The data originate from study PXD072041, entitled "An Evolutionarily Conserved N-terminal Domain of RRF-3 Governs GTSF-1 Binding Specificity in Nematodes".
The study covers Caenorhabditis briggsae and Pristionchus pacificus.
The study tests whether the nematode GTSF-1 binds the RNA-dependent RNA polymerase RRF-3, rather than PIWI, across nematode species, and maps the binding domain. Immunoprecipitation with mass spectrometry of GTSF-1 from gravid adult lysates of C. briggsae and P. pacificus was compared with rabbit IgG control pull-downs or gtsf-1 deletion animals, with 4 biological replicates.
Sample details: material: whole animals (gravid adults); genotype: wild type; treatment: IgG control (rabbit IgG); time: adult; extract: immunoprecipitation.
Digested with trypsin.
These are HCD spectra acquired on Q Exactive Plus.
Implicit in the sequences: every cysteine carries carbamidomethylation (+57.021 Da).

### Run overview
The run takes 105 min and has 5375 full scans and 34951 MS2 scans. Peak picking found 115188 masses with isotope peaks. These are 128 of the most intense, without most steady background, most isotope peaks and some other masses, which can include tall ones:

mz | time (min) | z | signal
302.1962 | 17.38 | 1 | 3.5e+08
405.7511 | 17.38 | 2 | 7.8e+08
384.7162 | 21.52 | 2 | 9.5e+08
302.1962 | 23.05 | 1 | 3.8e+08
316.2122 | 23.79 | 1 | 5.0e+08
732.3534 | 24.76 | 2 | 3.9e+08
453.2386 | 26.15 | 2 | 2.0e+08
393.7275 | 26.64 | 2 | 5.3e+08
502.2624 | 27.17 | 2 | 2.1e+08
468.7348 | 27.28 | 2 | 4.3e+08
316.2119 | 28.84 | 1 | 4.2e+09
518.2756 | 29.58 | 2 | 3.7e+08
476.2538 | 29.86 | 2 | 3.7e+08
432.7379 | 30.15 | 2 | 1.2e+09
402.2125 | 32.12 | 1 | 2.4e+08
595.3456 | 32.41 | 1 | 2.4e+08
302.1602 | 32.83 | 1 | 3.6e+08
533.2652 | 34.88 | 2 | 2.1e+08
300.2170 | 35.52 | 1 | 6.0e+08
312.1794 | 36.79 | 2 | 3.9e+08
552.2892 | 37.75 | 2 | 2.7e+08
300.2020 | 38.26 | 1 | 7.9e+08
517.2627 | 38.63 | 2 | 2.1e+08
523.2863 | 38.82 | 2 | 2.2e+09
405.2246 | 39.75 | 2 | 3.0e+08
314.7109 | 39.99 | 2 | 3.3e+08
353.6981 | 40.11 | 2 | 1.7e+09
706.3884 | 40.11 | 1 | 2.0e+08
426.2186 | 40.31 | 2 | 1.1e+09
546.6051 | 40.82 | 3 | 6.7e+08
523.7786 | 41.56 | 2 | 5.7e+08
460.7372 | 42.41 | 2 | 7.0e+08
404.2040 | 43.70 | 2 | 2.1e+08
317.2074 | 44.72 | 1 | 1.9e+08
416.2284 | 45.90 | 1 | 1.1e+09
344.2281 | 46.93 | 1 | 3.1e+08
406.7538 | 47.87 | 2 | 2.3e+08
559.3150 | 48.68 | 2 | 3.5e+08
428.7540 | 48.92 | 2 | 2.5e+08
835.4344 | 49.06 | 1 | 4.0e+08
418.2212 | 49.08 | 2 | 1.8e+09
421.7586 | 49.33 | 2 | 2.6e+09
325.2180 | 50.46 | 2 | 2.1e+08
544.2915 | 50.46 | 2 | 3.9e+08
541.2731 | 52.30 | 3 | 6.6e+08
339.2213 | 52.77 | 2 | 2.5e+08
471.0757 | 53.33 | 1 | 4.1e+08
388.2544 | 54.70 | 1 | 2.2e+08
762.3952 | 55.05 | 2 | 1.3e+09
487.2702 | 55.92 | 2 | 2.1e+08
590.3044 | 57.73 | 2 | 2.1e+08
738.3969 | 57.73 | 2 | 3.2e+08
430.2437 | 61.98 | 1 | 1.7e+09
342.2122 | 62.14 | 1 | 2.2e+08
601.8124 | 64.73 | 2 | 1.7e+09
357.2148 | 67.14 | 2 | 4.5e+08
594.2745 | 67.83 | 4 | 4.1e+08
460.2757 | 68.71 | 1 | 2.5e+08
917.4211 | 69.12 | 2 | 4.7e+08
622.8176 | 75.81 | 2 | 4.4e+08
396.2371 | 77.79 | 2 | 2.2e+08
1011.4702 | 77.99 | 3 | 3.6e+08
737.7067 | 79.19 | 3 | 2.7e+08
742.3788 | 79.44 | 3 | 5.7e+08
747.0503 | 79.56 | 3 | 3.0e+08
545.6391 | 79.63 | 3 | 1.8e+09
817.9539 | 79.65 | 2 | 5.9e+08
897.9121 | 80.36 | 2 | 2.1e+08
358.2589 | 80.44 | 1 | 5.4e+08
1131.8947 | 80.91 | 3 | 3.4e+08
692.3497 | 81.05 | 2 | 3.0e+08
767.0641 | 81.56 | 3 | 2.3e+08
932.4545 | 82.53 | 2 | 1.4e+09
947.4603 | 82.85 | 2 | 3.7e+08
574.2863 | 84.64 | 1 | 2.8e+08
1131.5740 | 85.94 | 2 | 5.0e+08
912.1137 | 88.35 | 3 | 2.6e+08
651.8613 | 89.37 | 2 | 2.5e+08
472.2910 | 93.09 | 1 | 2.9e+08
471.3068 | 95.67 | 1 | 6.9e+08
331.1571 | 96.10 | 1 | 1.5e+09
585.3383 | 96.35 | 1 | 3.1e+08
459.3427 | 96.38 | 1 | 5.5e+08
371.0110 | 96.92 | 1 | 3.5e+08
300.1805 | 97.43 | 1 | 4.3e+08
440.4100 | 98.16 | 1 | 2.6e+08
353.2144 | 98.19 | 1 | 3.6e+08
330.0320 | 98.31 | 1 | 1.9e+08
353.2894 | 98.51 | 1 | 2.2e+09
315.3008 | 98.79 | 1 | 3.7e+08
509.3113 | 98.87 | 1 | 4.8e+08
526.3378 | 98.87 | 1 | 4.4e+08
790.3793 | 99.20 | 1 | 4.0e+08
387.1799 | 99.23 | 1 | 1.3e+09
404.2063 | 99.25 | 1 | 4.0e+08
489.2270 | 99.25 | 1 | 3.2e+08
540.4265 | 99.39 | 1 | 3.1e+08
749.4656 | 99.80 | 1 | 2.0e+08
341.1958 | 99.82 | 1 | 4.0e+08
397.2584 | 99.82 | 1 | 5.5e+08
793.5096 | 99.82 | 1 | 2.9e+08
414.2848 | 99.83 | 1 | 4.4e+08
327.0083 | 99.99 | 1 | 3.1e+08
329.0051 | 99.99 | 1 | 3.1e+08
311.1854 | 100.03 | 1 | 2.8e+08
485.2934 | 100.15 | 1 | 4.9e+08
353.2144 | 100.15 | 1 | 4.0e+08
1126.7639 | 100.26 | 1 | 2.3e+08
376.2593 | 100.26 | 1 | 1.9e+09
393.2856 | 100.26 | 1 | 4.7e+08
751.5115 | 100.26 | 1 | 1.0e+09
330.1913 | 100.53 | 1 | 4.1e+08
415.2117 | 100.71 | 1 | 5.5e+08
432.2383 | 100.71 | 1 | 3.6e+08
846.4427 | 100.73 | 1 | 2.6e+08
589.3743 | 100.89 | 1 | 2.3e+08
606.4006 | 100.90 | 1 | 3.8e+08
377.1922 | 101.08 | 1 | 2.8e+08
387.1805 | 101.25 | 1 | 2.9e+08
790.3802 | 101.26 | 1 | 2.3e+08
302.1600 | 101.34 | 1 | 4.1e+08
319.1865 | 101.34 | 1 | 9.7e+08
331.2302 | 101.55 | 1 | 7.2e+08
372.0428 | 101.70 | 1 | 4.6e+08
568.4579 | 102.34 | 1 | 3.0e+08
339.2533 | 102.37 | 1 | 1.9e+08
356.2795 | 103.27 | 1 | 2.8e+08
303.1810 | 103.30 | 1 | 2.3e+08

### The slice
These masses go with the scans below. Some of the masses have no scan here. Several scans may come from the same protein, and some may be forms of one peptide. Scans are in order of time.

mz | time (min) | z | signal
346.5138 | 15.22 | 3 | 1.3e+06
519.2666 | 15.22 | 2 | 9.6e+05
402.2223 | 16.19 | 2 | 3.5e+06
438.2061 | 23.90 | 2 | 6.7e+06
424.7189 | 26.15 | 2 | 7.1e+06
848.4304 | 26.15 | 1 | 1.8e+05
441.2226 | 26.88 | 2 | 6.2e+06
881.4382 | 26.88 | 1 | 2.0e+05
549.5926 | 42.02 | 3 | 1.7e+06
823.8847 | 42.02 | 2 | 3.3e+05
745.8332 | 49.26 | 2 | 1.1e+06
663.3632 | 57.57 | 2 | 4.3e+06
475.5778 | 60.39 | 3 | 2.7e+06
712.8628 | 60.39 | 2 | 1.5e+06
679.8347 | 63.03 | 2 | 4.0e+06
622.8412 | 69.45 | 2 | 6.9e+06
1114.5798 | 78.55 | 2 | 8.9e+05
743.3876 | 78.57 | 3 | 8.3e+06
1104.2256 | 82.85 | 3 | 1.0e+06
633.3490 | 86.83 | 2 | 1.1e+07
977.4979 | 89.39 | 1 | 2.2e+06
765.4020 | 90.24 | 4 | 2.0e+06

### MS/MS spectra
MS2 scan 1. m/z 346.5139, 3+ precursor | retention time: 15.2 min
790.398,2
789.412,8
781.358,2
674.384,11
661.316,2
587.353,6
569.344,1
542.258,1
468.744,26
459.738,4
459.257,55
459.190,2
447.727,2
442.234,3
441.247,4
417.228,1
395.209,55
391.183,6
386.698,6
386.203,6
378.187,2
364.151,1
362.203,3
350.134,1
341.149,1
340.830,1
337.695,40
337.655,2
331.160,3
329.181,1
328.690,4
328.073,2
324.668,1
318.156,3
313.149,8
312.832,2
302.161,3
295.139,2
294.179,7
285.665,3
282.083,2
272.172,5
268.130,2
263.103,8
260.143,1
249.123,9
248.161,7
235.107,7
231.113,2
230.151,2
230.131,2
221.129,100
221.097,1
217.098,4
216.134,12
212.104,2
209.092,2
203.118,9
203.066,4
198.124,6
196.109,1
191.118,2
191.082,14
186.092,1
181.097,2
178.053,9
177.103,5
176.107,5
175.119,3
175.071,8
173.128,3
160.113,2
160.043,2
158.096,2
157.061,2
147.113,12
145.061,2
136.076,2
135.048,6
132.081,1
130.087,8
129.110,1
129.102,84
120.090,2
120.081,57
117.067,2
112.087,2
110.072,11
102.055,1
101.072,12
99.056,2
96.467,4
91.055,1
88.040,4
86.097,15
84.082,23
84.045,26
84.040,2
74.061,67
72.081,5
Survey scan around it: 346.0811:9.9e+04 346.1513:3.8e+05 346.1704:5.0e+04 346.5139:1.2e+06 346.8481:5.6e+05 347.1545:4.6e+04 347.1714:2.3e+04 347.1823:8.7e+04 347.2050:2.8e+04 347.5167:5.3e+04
Assignments:
y1: 147.113
y1++: 74.061
y2: 248.161
y3: 362.203
y4: 459.257
y4++: 230.131
y5: 587.353
y5++: 294.179
y6: 674.384
y6++: 337.695
y7: 789.412
y7++: 395.209
y8++: 468.744
y8+++: 312.832
b2: 249.123
b3: 364.151
y1-H2O: 129.102
y1-NH3: 130.087
y2-H2O: 230.151
y4-H2O: 441.247
y4-NH3: 442.234
y5-H2O: 569.344
y5-NH3++: 285.665
y6-H2O++: 328.690
y6-NH3++: 329.181
y7-H2O++: 386.203
y7-NH3++: 386.698
y8-H2O++: 459.738
b2-H2O: 231.113
a2: 221.129
int. DS-CO: 175.071
int. SK-H2O: 198.124
int. DS: 203.066
int. PN: 212.104
int. SK: 216.134
int. FD-CO: 235.107
int. FD: 263.103
int. PNT-H2O: 295.139
int. PNT: 313.149
int. DSK: 331.160
int. FDS: 350.134
imm. K-NH3: 84.082
imm. D: 88.040
imm. F: 120.081
Match: TFDSKPNTK (99%)

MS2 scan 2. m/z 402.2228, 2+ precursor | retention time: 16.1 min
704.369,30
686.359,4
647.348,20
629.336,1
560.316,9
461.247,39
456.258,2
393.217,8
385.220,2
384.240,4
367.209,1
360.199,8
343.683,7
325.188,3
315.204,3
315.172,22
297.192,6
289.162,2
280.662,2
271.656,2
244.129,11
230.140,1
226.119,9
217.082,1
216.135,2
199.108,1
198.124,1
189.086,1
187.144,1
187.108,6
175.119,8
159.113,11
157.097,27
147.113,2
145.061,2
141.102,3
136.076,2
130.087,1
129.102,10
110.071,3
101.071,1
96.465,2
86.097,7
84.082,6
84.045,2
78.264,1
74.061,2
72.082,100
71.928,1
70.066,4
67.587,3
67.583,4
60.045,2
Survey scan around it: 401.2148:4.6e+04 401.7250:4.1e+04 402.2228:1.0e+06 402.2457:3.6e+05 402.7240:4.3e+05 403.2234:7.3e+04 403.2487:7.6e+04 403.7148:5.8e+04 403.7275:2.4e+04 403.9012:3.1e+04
Assignments:
y1: 175.119
y2: 289.162
y3: 360.199
y4: 461.247
y5: 560.316
y5++: 280.662
y6: 647.348
y7: 704.369
b2: 157.097
b3: 244.129
y5-H2O++: 271.656
y6-H2O++: 315.172
y7-H2O: 686.359
y7-H2O++: 343.683
b3-H2O: 226.119
b4-H2O: 325.188
a2: 129.102
a3: 216.135
parent-H2O++: 393.217
int. GS: 145.061
int. SV-CO: 159.113
int. SV: 187.108
imm. S: 60.045
imm. V: 72.082
imm. T: 74.061
Match: VGSVTANR (99%)

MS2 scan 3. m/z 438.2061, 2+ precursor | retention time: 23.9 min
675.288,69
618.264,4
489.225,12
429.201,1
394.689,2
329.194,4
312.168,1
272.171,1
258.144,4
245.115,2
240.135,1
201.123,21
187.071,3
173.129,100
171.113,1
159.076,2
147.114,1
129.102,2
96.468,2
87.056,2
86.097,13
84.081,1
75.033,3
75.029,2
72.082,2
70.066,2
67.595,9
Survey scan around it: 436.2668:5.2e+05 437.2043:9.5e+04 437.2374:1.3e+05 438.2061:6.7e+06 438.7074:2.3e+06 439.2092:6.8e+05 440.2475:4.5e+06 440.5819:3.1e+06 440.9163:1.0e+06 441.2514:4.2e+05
Assignments:
y2: 272.171
y3: 329.194
y4: 489.225
y4++: 245.115
y5: 618.264
y6: 675.288
y7++: 394.689
b2: 201.123
b3: 258.144
y3-NH3: 312.168
b3-H2O: 240.135
a2: 173.129
parent-H2O++: 429.201
int. GE-CO: 159.076
int. IG: 171.113
int. GE: 187.071
imm. P: 70.066
imm. L/I: 86.097
Match: SIGECGPR (50%); alternatively SLGECGPR (50%)

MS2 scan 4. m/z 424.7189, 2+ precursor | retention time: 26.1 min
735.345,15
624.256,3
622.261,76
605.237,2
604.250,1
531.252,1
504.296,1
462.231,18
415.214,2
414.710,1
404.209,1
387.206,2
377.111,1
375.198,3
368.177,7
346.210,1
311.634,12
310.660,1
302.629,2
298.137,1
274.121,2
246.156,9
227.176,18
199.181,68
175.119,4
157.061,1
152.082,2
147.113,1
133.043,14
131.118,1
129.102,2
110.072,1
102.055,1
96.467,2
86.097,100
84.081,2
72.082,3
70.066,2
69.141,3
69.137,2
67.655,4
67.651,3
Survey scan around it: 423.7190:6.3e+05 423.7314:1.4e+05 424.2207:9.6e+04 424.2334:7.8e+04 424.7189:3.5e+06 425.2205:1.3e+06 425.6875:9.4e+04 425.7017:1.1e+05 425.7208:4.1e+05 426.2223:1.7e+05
Assignments:
y1: 175.119
y2: 246.156
y3: 375.198
y4: 462.231
y5: 622.261
y5++: 311.634
y6: 735.345
y6++: 368.177
b2: 227.176
b3: 387.206
y5-H2O: 604.250
y5-NH3: 605.237
y5-H2O++: 302.629
a2: 199.181
int. LC: 274.121
int. CSE: 377.111
imm. L/I: 86.097
imm. E: 102.055
imm. C(cam): 133.043
Match: LLCSEAR (99%)

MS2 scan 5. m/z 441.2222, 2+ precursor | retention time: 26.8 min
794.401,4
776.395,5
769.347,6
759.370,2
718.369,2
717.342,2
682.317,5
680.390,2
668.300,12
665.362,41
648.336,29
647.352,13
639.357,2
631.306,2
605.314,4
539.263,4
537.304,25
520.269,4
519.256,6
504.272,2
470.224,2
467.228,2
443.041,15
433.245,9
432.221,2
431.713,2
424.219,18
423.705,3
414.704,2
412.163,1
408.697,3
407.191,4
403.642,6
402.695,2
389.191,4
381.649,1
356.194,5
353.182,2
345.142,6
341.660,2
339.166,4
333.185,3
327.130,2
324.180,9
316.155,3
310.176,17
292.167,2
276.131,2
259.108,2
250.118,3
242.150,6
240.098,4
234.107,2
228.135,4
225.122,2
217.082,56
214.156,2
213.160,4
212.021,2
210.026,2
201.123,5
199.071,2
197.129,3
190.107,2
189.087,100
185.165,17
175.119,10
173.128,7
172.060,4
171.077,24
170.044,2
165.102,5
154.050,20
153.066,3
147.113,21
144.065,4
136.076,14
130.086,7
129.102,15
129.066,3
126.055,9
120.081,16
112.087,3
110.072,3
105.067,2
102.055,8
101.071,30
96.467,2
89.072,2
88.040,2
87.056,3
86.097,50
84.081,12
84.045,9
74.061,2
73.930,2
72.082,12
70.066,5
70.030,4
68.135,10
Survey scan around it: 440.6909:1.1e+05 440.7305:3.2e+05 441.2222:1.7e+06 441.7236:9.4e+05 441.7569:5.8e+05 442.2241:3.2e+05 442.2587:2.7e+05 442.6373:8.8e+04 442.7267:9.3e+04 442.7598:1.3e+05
Assignments:
y1: 147.113
y2: 310.176
y3: 424.219
y4: 537.304
y5: 665.362
y5++: 333.185
y6: 794.401
b2: 217.082
b3: 345.142
y1-H2O: 129.102
y1-NH3: 130.086
y2-H2O: 292.167
y3-NH3: 407.191
y5-NH3: 648.336
y6-H2O: 776.395
y6-NH3++: 389.191
b2-H2O: 199.071
b3-H2O: 327.130
a2: 189.087
parent-H2O++: 432.221
int. QL-CO: 214.156
int. LN: 228.135
int. QL: 242.150
int. QLN: 356.194
int. QLNY: 519.256
imm. E-H2O: 84.045
imm. K-NH3: 84.081
imm. L/I: 86.097
imm. N: 87.056
imm. Q: 101.071
imm. E: 102.055
imm. Y: 136.076
Match: SEQLNYK (99%)

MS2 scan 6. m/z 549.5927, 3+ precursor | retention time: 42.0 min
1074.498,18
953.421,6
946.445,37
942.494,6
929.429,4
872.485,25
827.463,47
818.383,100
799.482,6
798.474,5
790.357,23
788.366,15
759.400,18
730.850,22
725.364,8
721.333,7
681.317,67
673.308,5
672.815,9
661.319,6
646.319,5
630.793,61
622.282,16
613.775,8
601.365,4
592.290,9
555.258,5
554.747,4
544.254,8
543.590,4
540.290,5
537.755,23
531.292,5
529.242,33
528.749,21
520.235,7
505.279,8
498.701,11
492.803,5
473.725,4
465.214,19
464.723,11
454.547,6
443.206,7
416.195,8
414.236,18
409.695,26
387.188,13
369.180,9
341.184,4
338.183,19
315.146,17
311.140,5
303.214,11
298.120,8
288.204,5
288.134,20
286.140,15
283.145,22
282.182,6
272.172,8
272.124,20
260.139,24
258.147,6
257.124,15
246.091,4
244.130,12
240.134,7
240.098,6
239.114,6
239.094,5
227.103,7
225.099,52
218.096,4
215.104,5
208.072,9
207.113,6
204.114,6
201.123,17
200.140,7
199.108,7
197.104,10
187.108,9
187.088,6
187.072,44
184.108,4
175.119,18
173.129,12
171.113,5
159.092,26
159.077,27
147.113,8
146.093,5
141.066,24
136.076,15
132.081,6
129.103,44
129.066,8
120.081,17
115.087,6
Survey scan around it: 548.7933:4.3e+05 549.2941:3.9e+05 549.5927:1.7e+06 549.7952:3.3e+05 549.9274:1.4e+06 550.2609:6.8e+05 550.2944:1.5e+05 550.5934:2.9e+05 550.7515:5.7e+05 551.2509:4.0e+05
Assignments:
y1: 175.119
y2: 303.214
y4: 592.290
y5: 721.333
y6: 818.383
y6++: 409.695
y7: 946.445
y7++: 473.725
y8: 1074.498
y8++: 537.755
y9++: 630.793
y10++: 681.317
y10+++: 454.547
y11++: 730.850
y12++: 788.366
b2: 187.072
b3: 286.140
b4: 387.188
y4-NH3++: 288.134
y7-H2O++: 464.723
y7-NH3++: 465.214
y8-H2O++: 528.749
y8-NH3++: 529.242
y9-NH3++: 622.282
b4-H2O: 369.180
b5-H2O: 555.258
a2: 159.077
a3: 258.147
parent-H2O+++: 543.590
int. VT-CO: 173.129
int. DV-CO: 187.108
int. PE-CO: 199.108
int. VT: 201.123
int. DV: 215.104
int. PE: 227.103
int. QQ: 257.124
int. WQ: 315.146
int. TWQ: 416.195
int. WQQ: 443.206
int. TWQQ: 544.254
imm. W: 159.092
Match: ADVTWQQPECEKR (99%)

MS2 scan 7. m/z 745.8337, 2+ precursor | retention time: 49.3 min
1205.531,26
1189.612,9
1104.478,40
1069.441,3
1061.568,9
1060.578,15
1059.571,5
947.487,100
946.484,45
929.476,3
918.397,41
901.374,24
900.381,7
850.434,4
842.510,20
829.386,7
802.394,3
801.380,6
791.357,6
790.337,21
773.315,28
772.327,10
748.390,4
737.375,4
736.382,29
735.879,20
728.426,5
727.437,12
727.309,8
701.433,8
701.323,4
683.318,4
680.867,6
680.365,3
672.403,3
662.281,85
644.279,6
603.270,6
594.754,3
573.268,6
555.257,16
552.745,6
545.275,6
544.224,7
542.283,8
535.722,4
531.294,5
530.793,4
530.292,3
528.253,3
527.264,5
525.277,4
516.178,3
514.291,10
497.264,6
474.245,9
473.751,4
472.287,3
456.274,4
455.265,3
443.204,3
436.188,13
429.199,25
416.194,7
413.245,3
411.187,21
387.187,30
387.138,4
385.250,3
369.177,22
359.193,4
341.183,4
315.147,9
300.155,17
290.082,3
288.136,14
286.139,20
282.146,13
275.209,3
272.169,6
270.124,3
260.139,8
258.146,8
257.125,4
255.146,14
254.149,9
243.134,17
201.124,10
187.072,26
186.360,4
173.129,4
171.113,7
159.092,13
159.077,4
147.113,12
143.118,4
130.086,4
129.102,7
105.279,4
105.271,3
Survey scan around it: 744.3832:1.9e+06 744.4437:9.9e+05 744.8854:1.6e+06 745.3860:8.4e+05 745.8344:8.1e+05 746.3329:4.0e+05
Relative to scan 6, this peptide measures about 156.10 Da lighter. Shared peaks include that scan's b2, b3 and b4. Moved by the same mass: scan 6's y2 to 147.113 (y1 here), y4 to 436.188 (y3 here), y6 to 662.281 (y5 here), y7 to 790.337 (y6 here), y8 to 918.397 (y7 here).
Assignments:
y1: 147.113
y3: 436.188
y5: 662.281
y6: 790.337
y7: 918.397
y8: 1104.478
y8++: 552.745
y9: 1205.531
y9++: 603.270
b2: 187.072
b3: 286.139
b4: 387.187
b5: 573.268
b6: 701.323
b7: 829.386
y1-H2O: 129.102
y1-NH3: 130.086
y5-H2O: 644.279
y6-H2O: 772.327
y6-NH3: 773.315
y7-H2O: 900.381
y7-NH3: 901.374
y8-NH3++: 544.224
y9-NH3++: 594.754
b4-H2O: 369.177
b5-H2O: 555.257
b6-H2O: 683.318
a2: 159.077
a3: 258.146
a4: 359.193
a5: 545.275
int. VT-CO: 173.129
int. VT: 201.124
int. QQ: 257.125
int. TW-CO: 260.139
int. TW-H2O: 270.124
int. TW: 288.136
int. EC: 290.082
int. WQ: 315.147
int. TWQ: 416.194
int. WQQ: 443.204
int. PECE: 516.178
imm. W: 159.092
Match: ADVTWQQPECEK (99%)
Likely co-fragmented peptide: EGLELPTSEEQKK/2 at m/z 744.38, with y2 275.209, b3 300.155, b4 429.199, b5 542.283, y6 748.390, y8 946.484, y9 1059.571

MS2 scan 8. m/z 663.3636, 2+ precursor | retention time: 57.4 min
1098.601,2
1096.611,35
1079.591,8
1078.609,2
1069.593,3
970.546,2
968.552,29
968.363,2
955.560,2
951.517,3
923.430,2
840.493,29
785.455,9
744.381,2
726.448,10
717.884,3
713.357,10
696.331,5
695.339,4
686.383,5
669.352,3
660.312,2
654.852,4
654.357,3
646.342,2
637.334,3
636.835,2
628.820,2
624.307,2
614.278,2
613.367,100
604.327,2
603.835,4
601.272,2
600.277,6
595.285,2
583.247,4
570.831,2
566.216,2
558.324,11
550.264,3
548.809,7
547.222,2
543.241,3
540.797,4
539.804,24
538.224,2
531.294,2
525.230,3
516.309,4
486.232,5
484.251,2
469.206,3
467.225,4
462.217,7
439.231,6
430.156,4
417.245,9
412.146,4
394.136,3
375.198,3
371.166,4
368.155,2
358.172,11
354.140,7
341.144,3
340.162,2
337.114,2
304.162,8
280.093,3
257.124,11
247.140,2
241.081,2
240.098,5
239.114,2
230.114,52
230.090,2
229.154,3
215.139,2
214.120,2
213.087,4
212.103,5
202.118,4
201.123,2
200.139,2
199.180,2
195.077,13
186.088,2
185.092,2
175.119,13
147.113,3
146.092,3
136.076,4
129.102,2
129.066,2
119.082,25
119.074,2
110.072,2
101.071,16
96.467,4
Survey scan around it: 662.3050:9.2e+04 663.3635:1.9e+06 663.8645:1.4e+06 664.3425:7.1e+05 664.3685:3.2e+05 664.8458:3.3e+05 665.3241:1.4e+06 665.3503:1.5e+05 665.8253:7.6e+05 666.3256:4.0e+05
Assignments:
y1: 175.119
y2: 304.162
y3: 417.245
y4: 516.309
y5: 613.367
y6: 726.448
y7: 840.493
y8: 968.552
y9: 1096.611
y9++: 548.809
b2: 230.114
b3: 358.172
b4: 486.232
b5: 600.277
b6: 713.357
y8-NH3: 951.517
y9-H2O: 1078.609
y9-NH3: 1079.591
y9-H2O++: 539.804
y10-H2O++: 603.835
y10-NH3++: 604.327
b2-H2O: 212.103
b2-NH3: 213.087
b3-H2O: 340.162
b3-NH3: 341.144
b4-NH3: 469.206
b5-NH3: 583.247
b6-NH3: 696.331
a2: 202.118
parent-H2O++: 654.357
parent-NH3++: 654.852
int. QQ: 257.124
int. QQN: 371.166
int. QQNI: 484.251
imm. Q: 101.071
Match: TQQQNIPVLER (99%)

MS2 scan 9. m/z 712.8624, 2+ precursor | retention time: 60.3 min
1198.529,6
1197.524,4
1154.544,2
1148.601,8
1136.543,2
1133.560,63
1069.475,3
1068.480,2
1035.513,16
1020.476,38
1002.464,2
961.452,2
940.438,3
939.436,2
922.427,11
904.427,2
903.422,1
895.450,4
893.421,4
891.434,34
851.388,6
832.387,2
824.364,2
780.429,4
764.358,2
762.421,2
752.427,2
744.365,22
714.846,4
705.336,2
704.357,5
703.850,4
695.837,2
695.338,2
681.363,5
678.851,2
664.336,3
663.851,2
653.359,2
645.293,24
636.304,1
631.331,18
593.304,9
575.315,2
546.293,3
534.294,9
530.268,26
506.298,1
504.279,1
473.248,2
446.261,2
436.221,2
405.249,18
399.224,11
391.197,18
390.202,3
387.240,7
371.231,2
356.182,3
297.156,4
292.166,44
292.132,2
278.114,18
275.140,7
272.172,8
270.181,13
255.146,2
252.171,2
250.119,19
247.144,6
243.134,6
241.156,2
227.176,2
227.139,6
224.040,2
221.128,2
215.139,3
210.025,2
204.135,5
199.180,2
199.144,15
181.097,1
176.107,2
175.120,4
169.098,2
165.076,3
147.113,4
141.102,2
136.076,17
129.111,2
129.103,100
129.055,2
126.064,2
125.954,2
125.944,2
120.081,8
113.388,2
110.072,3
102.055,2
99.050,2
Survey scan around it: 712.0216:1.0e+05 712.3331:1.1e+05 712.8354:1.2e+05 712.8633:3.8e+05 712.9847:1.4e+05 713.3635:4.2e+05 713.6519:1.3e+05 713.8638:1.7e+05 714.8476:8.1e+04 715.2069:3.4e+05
Assignments:
y1: 175.120
y2: 272.172
y4: 473.248
y5: 530.268
y6: 645.293
y7: 744.365
y8: 891.434
y9: 1020.476
y10: 1133.560
y11++: 631.331
b2: 292.166
b3: 405.249
b4: 534.294
b5: 681.363
b6: 780.429
b7: 895.450
y2-NH3: 255.146
y9-H2O: 1002.464
b2-NH3: 275.140
b3-H2O: 387.240
b5-NH3: 664.336
b6-H2O: 762.421
a4: 506.298
int. LE-CO: 215.139
int. LE: 243.134
int. FV: 247.144
int. KLE: 371.231
int. LEF: 390.202
imm. E: 102.055
imm. F: 120.081
imm. Y: 136.076
Match: YKLEFVDGSNPR (99%)

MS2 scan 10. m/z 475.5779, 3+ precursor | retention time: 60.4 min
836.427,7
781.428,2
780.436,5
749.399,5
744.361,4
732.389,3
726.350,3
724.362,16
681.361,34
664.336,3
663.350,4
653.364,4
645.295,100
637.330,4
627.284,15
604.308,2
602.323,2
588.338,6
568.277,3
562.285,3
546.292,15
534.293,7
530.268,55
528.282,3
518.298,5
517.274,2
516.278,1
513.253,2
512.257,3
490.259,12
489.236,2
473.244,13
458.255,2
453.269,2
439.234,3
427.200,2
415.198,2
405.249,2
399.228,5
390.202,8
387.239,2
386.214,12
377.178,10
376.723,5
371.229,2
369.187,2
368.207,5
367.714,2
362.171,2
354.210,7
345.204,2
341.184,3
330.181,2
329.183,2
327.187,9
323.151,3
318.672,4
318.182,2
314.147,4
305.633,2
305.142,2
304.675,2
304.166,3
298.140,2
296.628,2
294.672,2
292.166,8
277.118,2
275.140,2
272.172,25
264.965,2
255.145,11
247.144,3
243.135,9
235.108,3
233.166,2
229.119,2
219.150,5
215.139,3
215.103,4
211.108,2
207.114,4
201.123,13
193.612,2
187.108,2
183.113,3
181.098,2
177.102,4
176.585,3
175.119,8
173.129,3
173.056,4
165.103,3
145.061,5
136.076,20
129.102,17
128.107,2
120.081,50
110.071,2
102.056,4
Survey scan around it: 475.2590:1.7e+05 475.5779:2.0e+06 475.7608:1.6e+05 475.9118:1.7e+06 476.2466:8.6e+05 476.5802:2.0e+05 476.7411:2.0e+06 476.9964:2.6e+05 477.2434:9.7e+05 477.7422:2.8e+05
The same neutral mass as scan 9, in a different charge state and at about the same time. Shared peaks include scan 9's b5, b6, y1, y2, y4, y5, y6 and y7.
Assignments:
y1: 175.119
y2: 272.172
y3: 386.214
y3++: 193.612
y4: 473.244
y5: 530.268
y6: 645.295
y6++: 323.151
y7: 744.361
b2: 292.166
b3: 405.249
b4: 534.293
b5: 681.361
b5++: 341.184
b6: 780.436
y2-NH3: 255.145
y3-H2O: 368.207
y3-NH3: 369.187
y5-H2O: 512.257
y6-H2O: 627.284
y6-H2O++: 314.147
y7-H2O: 726.350
b2-NH3: 275.140
b3-H2O: 387.239
b4-H2O: 516.278
b5-H2O: 663.350
b5-NH3: 664.336
b10-H2O++: 568.277
a5: 653.364
int. GS: 145.061
int. DG: 173.056
int. VD-CO: 187.108
int. VD: 215.103
int. LE-CO: 215.139
int. FV-CO: 219.150
int. LE: 243.135
int. FV: 247.144
int. EF: 277.118
int. FVD: 362.171
int. KLE: 371.229
int. LEF: 390.202
int. KLEF: 518.298
imm. E: 102.056
imm. F: 120.081
imm. Y: 136.076
Match: YKLEFVDGSNPR (99%)

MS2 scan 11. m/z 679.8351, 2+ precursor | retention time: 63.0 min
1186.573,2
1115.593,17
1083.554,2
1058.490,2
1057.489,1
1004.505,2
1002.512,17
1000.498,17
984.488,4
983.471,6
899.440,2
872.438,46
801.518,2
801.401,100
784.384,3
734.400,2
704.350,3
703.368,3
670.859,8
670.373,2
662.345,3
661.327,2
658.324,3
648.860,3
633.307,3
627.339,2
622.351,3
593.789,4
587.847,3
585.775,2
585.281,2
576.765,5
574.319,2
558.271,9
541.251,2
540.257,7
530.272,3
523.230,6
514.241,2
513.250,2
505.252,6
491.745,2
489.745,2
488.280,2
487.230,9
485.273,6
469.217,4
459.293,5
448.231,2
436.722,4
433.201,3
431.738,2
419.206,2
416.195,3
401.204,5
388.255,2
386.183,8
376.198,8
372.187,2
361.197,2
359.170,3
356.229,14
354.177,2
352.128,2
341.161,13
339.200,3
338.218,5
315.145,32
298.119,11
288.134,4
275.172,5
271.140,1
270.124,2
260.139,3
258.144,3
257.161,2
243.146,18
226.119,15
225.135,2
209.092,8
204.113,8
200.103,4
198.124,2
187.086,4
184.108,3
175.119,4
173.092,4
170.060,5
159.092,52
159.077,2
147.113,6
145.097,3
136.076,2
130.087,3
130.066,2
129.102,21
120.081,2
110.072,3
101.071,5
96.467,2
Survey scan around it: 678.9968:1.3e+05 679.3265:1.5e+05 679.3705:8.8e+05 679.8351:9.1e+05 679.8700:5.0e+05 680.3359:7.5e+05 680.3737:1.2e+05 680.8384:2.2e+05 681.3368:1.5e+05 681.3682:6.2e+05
Assignments:
y1: 175.119
y2: 361.197
y3: 448.231
y4: 505.252
y5: 633.307
y6: 704.350
y7: 801.401
y7++: 401.204
y8: 872.438
y8++: 436.722
y9: 1000.498
y10: 1186.573
y10++: 593.789
b2: 173.092
b3: 359.170
b4: 487.230
b5: 558.271
y7-NH3: 784.384
y9-NH3: 983.471
y9-H2O++: 491.745
y10-NH3++: 585.281
b3-H2O: 341.161
b4-H2O: 469.217
b5-H2O: 540.257
a2: 145.097
a5: 530.272
int. QA: 200.103
int. TW-CO: 260.139
int. TW-H2O: 270.124
int. TW: 288.134
int. WQ: 315.145
int. PAQG: 354.177
int. WQA: 386.183
int. TWQ: 416.195
imm. Q: 101.071
imm. W: 159.092
Match: ATWQAPAQGSWR (99%)

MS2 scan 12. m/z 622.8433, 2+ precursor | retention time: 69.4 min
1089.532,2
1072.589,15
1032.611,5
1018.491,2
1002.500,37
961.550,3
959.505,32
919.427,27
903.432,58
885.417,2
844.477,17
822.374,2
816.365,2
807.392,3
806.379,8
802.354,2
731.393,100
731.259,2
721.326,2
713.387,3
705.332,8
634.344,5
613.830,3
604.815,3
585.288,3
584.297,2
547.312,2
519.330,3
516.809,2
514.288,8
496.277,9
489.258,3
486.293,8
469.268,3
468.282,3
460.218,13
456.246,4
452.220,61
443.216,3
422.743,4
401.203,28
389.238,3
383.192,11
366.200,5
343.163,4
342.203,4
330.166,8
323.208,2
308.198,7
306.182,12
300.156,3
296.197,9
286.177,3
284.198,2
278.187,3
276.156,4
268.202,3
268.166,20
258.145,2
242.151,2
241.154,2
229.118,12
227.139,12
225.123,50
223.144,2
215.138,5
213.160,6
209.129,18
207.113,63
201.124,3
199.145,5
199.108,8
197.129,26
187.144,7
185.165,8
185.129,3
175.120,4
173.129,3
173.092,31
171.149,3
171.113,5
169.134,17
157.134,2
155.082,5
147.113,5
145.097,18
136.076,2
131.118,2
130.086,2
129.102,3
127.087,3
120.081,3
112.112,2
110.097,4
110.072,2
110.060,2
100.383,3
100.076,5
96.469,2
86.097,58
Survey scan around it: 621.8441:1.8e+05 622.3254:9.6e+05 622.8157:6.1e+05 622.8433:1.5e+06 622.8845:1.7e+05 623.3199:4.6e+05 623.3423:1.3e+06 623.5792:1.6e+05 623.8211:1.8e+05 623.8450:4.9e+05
Assignments:
y1: 147.113
y2: 276.156
y3: 389.238
y5: 547.312
y6: 634.344
y7: 731.393
y7++: 366.200
y8: 844.477
y8++: 422.743
y9: 959.505
y10: 1072.589
b2: 173.092
b3: 286.177
b4: 401.203
b5: 514.288
y1-H2O: 129.102
y1-NH3: 130.086
y2-H2O: 258.145
y7-H2O: 713.387
b2-H2O: 155.082
b3-H2O: 268.166
b4-H2O: 383.192
b5-H2O: 496.277
a2: 145.097
a5: 486.293
parent-H2O++: 613.830
int. TLD: 330.166
int. LDL: 342.203
int. PSSA: 343.163
int. PSSAI: 456.246
int. PSSAIE: 585.288
imm. L/I: 86.097
Match: ATLDLPSSAIEK (99%)

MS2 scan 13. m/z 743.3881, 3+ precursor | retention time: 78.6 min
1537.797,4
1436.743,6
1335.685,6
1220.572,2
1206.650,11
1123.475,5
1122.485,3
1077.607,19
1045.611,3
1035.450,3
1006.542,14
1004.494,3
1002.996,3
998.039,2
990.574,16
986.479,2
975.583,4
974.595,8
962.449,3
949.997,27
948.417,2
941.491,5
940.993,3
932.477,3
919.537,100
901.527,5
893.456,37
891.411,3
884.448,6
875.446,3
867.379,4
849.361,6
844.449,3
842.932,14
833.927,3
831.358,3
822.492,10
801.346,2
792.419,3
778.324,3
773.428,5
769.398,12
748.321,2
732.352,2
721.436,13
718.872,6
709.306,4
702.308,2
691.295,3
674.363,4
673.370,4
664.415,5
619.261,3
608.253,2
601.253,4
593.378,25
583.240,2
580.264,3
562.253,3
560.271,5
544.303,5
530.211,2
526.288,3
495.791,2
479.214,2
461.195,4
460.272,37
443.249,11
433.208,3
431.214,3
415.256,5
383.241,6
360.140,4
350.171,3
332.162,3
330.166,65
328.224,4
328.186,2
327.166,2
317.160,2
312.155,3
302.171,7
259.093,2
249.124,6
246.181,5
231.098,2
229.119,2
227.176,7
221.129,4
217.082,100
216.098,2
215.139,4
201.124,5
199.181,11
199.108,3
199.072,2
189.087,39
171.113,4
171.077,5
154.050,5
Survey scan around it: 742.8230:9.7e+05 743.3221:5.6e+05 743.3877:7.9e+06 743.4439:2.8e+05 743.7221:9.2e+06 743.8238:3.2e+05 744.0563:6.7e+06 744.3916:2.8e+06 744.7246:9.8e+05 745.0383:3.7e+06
Assignments:
y2: 246.181
y3: 383.241
y5: 593.378
y6: 664.415
y7: 721.436
y8: 822.492
y9: 919.537
y9++: 460.272
y10: 990.574
y10++: 495.791
y11: 1077.607
y12: 1206.650
y13: 1335.685
y14: 1436.743
y14++: 718.872
y15: 1537.797
y15++: 769.398
y16++: 842.932
y18++: 949.997
y19++: 1006.542
b2: 217.082
b3: 330.166
b4: 443.249
b5: 544.303
b7: 792.419
b8: 893.456
y9-H2O: 901.527
y16-H2O++: 833.927
y17-H2O++: 884.448
y18-H2O++: 940.993
y18-NH3++: 941.491
b2-H2O: 199.072
b3-H2O: 312.155
b5-H2O: 526.288
b8-H2O: 875.446
b9-H2O: 1004.494
b11-H2O: 1220.572
a2: 189.087
a3: 302.171
a4: 415.256
int. PT-CO: 171.113
int. PT: 199.108
int. II-CO: 199.181
int. IT: 215.139
int. TF-CO: 221.129
int. II: 227.176
int. TE: 231.098
int. TF: 249.124
int. EE: 259.093
int. APTG: 327.166
int. IIT: 328.224
int. TFT-H2O: 332.162
int. TFT: 350.171
int. TEE: 360.140
int. FTTE: 479.214
Match: SEIITFTTEESAPTGAPLHVK (99%)

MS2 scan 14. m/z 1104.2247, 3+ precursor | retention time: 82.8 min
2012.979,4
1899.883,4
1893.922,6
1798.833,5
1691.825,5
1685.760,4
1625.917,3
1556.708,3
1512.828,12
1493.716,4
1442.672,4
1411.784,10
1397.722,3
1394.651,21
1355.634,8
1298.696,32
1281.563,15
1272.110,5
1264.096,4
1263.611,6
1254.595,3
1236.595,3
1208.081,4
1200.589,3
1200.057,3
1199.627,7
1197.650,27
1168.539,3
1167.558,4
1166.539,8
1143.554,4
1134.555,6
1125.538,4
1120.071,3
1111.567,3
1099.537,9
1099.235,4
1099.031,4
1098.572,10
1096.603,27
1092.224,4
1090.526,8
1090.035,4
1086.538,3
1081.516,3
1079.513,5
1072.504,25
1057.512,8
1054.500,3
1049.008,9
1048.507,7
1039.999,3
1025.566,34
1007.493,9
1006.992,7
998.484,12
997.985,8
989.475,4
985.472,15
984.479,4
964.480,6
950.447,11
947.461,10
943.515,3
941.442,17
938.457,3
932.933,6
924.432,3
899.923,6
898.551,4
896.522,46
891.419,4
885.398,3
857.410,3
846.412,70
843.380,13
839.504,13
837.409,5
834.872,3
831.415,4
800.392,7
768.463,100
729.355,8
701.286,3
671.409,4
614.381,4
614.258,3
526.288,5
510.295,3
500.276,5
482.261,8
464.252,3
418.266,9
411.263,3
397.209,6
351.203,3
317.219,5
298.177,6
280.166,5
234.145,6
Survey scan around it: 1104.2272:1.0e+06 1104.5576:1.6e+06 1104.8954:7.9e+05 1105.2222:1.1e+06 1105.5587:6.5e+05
Assignments:
y3: 317.219
y4: 418.266
y7: 671.409
y8: 768.463
y9: 839.504
y10: 896.522
y11: 1025.566
y12: 1096.603
y13: 1197.650
y14: 1298.696
y15: 1411.784
y16: 1512.828
y17: 1625.917
b6: 729.355
b7: 800.392
b8: 857.410
b9: 985.472
b10: 1072.504
b12: 1355.634
b13: 1442.672
b14: 1556.708
b15: 1685.760
b15++: 843.380
b16: 1798.833
b16++: 899.923
b17: 1899.883
b17++: 950.447
b18: 2012.979
b18++: 1006.992
b19++: 1057.512
b21++: 1143.554
b22++: 1208.081
b23++: 1236.595
b24++: 1272.110
y22-NH3++: 1111.567
b10-H2O: 1054.500
b15-NH3++: 834.872
b16-NH3++: 891.419
b17-H2O++: 941.442
b18-H2O++: 997.985
b18-NH3++: 998.484
b19-H2O++: 1048.507
b19-NH3++: 1049.008
b20-H2O++: 1099.031
b21-H2O++: 1134.555
int. PVT-H2O: 280.166
int. PVT: 298.177
int. PGPV: 351.203
int. PWSNE: 614.258
b18++ 13C: 1007.493
b20-H2O++ 13C: 1099.537
Match: IRTENDAGQSPWSNELTLTTAEGAPGPVTGLK (99%)

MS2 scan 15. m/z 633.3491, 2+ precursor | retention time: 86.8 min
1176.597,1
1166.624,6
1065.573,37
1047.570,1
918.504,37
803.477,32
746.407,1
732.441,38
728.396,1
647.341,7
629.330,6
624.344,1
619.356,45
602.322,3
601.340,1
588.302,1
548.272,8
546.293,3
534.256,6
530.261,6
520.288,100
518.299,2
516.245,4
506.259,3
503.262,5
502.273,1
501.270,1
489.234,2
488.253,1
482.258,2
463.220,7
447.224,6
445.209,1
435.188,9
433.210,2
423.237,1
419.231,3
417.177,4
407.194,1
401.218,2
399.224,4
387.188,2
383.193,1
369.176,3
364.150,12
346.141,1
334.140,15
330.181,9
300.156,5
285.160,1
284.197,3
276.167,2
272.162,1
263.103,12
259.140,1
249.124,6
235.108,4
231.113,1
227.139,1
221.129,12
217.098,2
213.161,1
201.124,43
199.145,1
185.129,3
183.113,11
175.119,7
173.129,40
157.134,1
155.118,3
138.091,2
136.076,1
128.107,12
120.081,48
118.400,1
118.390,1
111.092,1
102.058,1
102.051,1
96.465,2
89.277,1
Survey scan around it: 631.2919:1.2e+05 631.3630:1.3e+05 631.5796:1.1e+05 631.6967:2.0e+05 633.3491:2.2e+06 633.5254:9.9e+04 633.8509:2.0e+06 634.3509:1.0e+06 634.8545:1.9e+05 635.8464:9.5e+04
Assignments:
y1: 175.119
y2: 276.167
y3: 423.237
y4: 520.288
y5: 619.356
y6: 732.441
y7: 803.477
y8: 918.504
y9: 1065.573
y10: 1166.624
b2: 201.124
b4: 463.220
b5: 534.256
b6: 647.341
b7: 746.407
y2-NH3: 259.140
y4-H2O: 502.273
y4-NH3: 503.262
y5-H2O: 601.340
y9-H2O: 1047.570
b2-H2O: 183.113
b3-H2O: 330.181
b4-H2O: 445.209
b5-H2O: 516.245
b6-H2O: 629.330
b7-H2O: 728.396
a2: 173.129
a5: 506.259
parent-H2O++: 624.344
int. AL-CO: 157.134
int. AL: 185.129
int. LV: 213.161
int. TF-CO: 221.129
int. TF-H2O: 231.113
int. FD-CO: 235.108
int. TF: 249.124
int. FD: 263.103
int. ALV: 284.197
int. DAL: 300.156
int. FDA: 334.140
int. TFD-H2O: 346.141
int. TFD: 364.150
int. DALV: 399.224
int. TFDA: 435.188
int. FDAL: 447.224
imm. F: 120.081
Match: VTFDALVPFTR (99%)

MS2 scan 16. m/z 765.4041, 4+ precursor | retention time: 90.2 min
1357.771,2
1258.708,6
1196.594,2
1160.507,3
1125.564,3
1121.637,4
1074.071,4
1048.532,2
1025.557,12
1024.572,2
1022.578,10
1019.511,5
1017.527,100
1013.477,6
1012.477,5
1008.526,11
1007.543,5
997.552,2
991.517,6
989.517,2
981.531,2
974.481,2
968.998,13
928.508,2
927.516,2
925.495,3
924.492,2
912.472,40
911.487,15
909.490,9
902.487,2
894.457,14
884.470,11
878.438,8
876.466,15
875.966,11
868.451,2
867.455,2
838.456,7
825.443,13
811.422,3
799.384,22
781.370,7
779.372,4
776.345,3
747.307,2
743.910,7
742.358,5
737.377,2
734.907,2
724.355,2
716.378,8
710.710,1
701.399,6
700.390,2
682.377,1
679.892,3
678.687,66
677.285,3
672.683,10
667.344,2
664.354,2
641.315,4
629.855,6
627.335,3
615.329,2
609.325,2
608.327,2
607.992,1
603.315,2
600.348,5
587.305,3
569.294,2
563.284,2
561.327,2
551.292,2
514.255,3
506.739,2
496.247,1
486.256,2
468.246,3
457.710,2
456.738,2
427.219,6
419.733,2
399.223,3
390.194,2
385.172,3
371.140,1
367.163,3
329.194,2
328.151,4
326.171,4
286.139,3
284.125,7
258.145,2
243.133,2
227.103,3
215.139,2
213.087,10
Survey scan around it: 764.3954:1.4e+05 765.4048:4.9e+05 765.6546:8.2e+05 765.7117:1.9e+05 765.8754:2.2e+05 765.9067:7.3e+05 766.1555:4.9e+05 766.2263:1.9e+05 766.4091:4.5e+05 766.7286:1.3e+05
Assignments:
y3: 329.194
y6: 600.348
y7: 701.399
y8: 838.456
y8++: 419.733
y9: 909.490
y10: 1022.578
y11: 1121.637
y11++: 561.327
y12: 1258.708
y12++: 629.855
y13: 1357.771
y14++: 743.910
y15++: 825.443
y16++: 875.966
y17++: 911.487
y17+++: 607.992
y18++: 968.998
y19++: 1017.527
y19+++: 678.687
y20++: 1074.071
y20+++: 716.378
y23+++: 811.422
b3: 328.151
b4: 427.219
b5: 514.255
b6: 627.335
b7: 742.358
b8: 799.384
b9: 912.472
b10: 1025.557
y14-H2O++: 734.907
y16-NH3++: 867.455
y17-H2O++: 902.487
y19-H2O++: 1008.526
b5-H2O: 496.247
b6-H2O: 609.325
b7-H2O: 724.355
b8-H2O: 781.370
b9-H2O: 894.457
b10-H2O: 1007.543
a4: 399.223
a5: 486.256
a9: 884.470
a10: 997.552
int. PD: 213.087
int. PE: 227.103
int. PDA: 284.125
int. LDG: 286.139
int. PEV: 326.171
int. PDAT: 385.172
int. PEVSLD: 641.315
y17+++ 13C: 608.327
y16++ 13C: 876.466
Match: TPEVSLDGLLPDATYEVHVIAHTSLAGPR (98%)

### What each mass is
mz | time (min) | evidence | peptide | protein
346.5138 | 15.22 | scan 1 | TFDSKPNTK | Fibronectin type-III domain-containing protein (A0A8R1UDF7)
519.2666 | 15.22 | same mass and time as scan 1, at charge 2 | TFDSKPNTK | Fibronectin type-III domain-containing protein (A0A8R1UDF7)
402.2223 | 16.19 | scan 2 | VGSVTANR | Fibronectin type-III domain-containing protein (A0A8R1UDF7)
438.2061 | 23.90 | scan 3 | SIGECGPR (I or L uncertain) | Fibronectin type-III domain-containing protein (A0A8R1UDF7)
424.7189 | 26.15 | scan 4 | LLCSEAR | Fibronectin type-III domain-containing protein (A0A8R1UDF7)
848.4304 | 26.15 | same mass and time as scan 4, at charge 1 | LLCSEAR | Fibronectin type-III domain-containing protein (A0A8R1UDF7)
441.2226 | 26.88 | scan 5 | SEQLNYK | Fibronectin type-III domain-containing protein (A0A8R1UDF7)
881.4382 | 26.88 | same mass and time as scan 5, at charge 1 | SEQLNYK | Fibronectin type-III domain-containing protein (A0A8R1UDF7)
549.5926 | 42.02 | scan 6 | ADVTWQQPECEKR | Fibronectin type-III domain-containing protein (A0A8R1UDF7)
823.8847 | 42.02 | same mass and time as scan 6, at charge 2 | ADVTWQQPECEKR | Fibronectin type-III domain-containing protein (A0A8R1UDF7)
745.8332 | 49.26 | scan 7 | ADVTWQQPECEK | Fibronectin type-III domain-containing protein (A0A8R1UDF7)
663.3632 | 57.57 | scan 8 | TQQQNIPVLER | Fibronectin type-III domain-containing protein (A0A8R1UDF7)
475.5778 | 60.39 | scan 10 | YKLEFVDGSNPR | Fibronectin type-III domain-containing protein (A0A8R1UDF7)
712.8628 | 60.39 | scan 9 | YKLEFVDGSNPR | Fibronectin type-III domain-containing protein (A0A8R1UDF7)
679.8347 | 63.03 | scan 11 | ATWQAPAQGSWR | Fibronectin type-III domain-containing protein (A0A8R1UDF7)
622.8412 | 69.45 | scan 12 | ATLDLPSSAIEK | Fibronectin type-III domain-containing protein (A0A8R1UDF7)
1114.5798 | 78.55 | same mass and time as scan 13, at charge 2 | SEIITFTTEESAPTGAPLHVK | Fibronectin type-III domain-containing protein (A0A8R1UDF7)
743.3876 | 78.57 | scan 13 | SEIITFTTEESAPTGAPLHVK | Fibronectin type-III domain-containing protein (A0A8R1UDF7)
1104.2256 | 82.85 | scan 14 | IRTENDAGQSPWSNELTLTTAEGAPGPVTGLK | Fibronectin type-III domain-containing protein (A0A8R1UDF7)
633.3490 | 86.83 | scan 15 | VTFDALVPFTR | Fibronectin type-III domain-containing protein (A0A8R1UDF7)
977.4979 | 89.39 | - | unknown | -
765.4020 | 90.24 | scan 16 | TPEVSLDGLLPDATYEVHVIAHTSLAGPR | Fibronectin type-III domain-containing protein (A0A8R1UDF7)

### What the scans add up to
- Scans 1, 2, 3, 4, 5, 6, 7, 8, 9, 10, 11, 12, 13, 14, 15 and 16: 15 peptides of Fibronectin type-III domain-containing protein (WBGene00107389, A0A8R1UDF7, Pristionchus pacificus). These scans cover residues 2309-2320, 2326-2358, 2363-2394, 2428-2435, 2446-2516, 2546-2556, 2625-2631, 2640-2646 and 2688-2698 of its 4352 residues.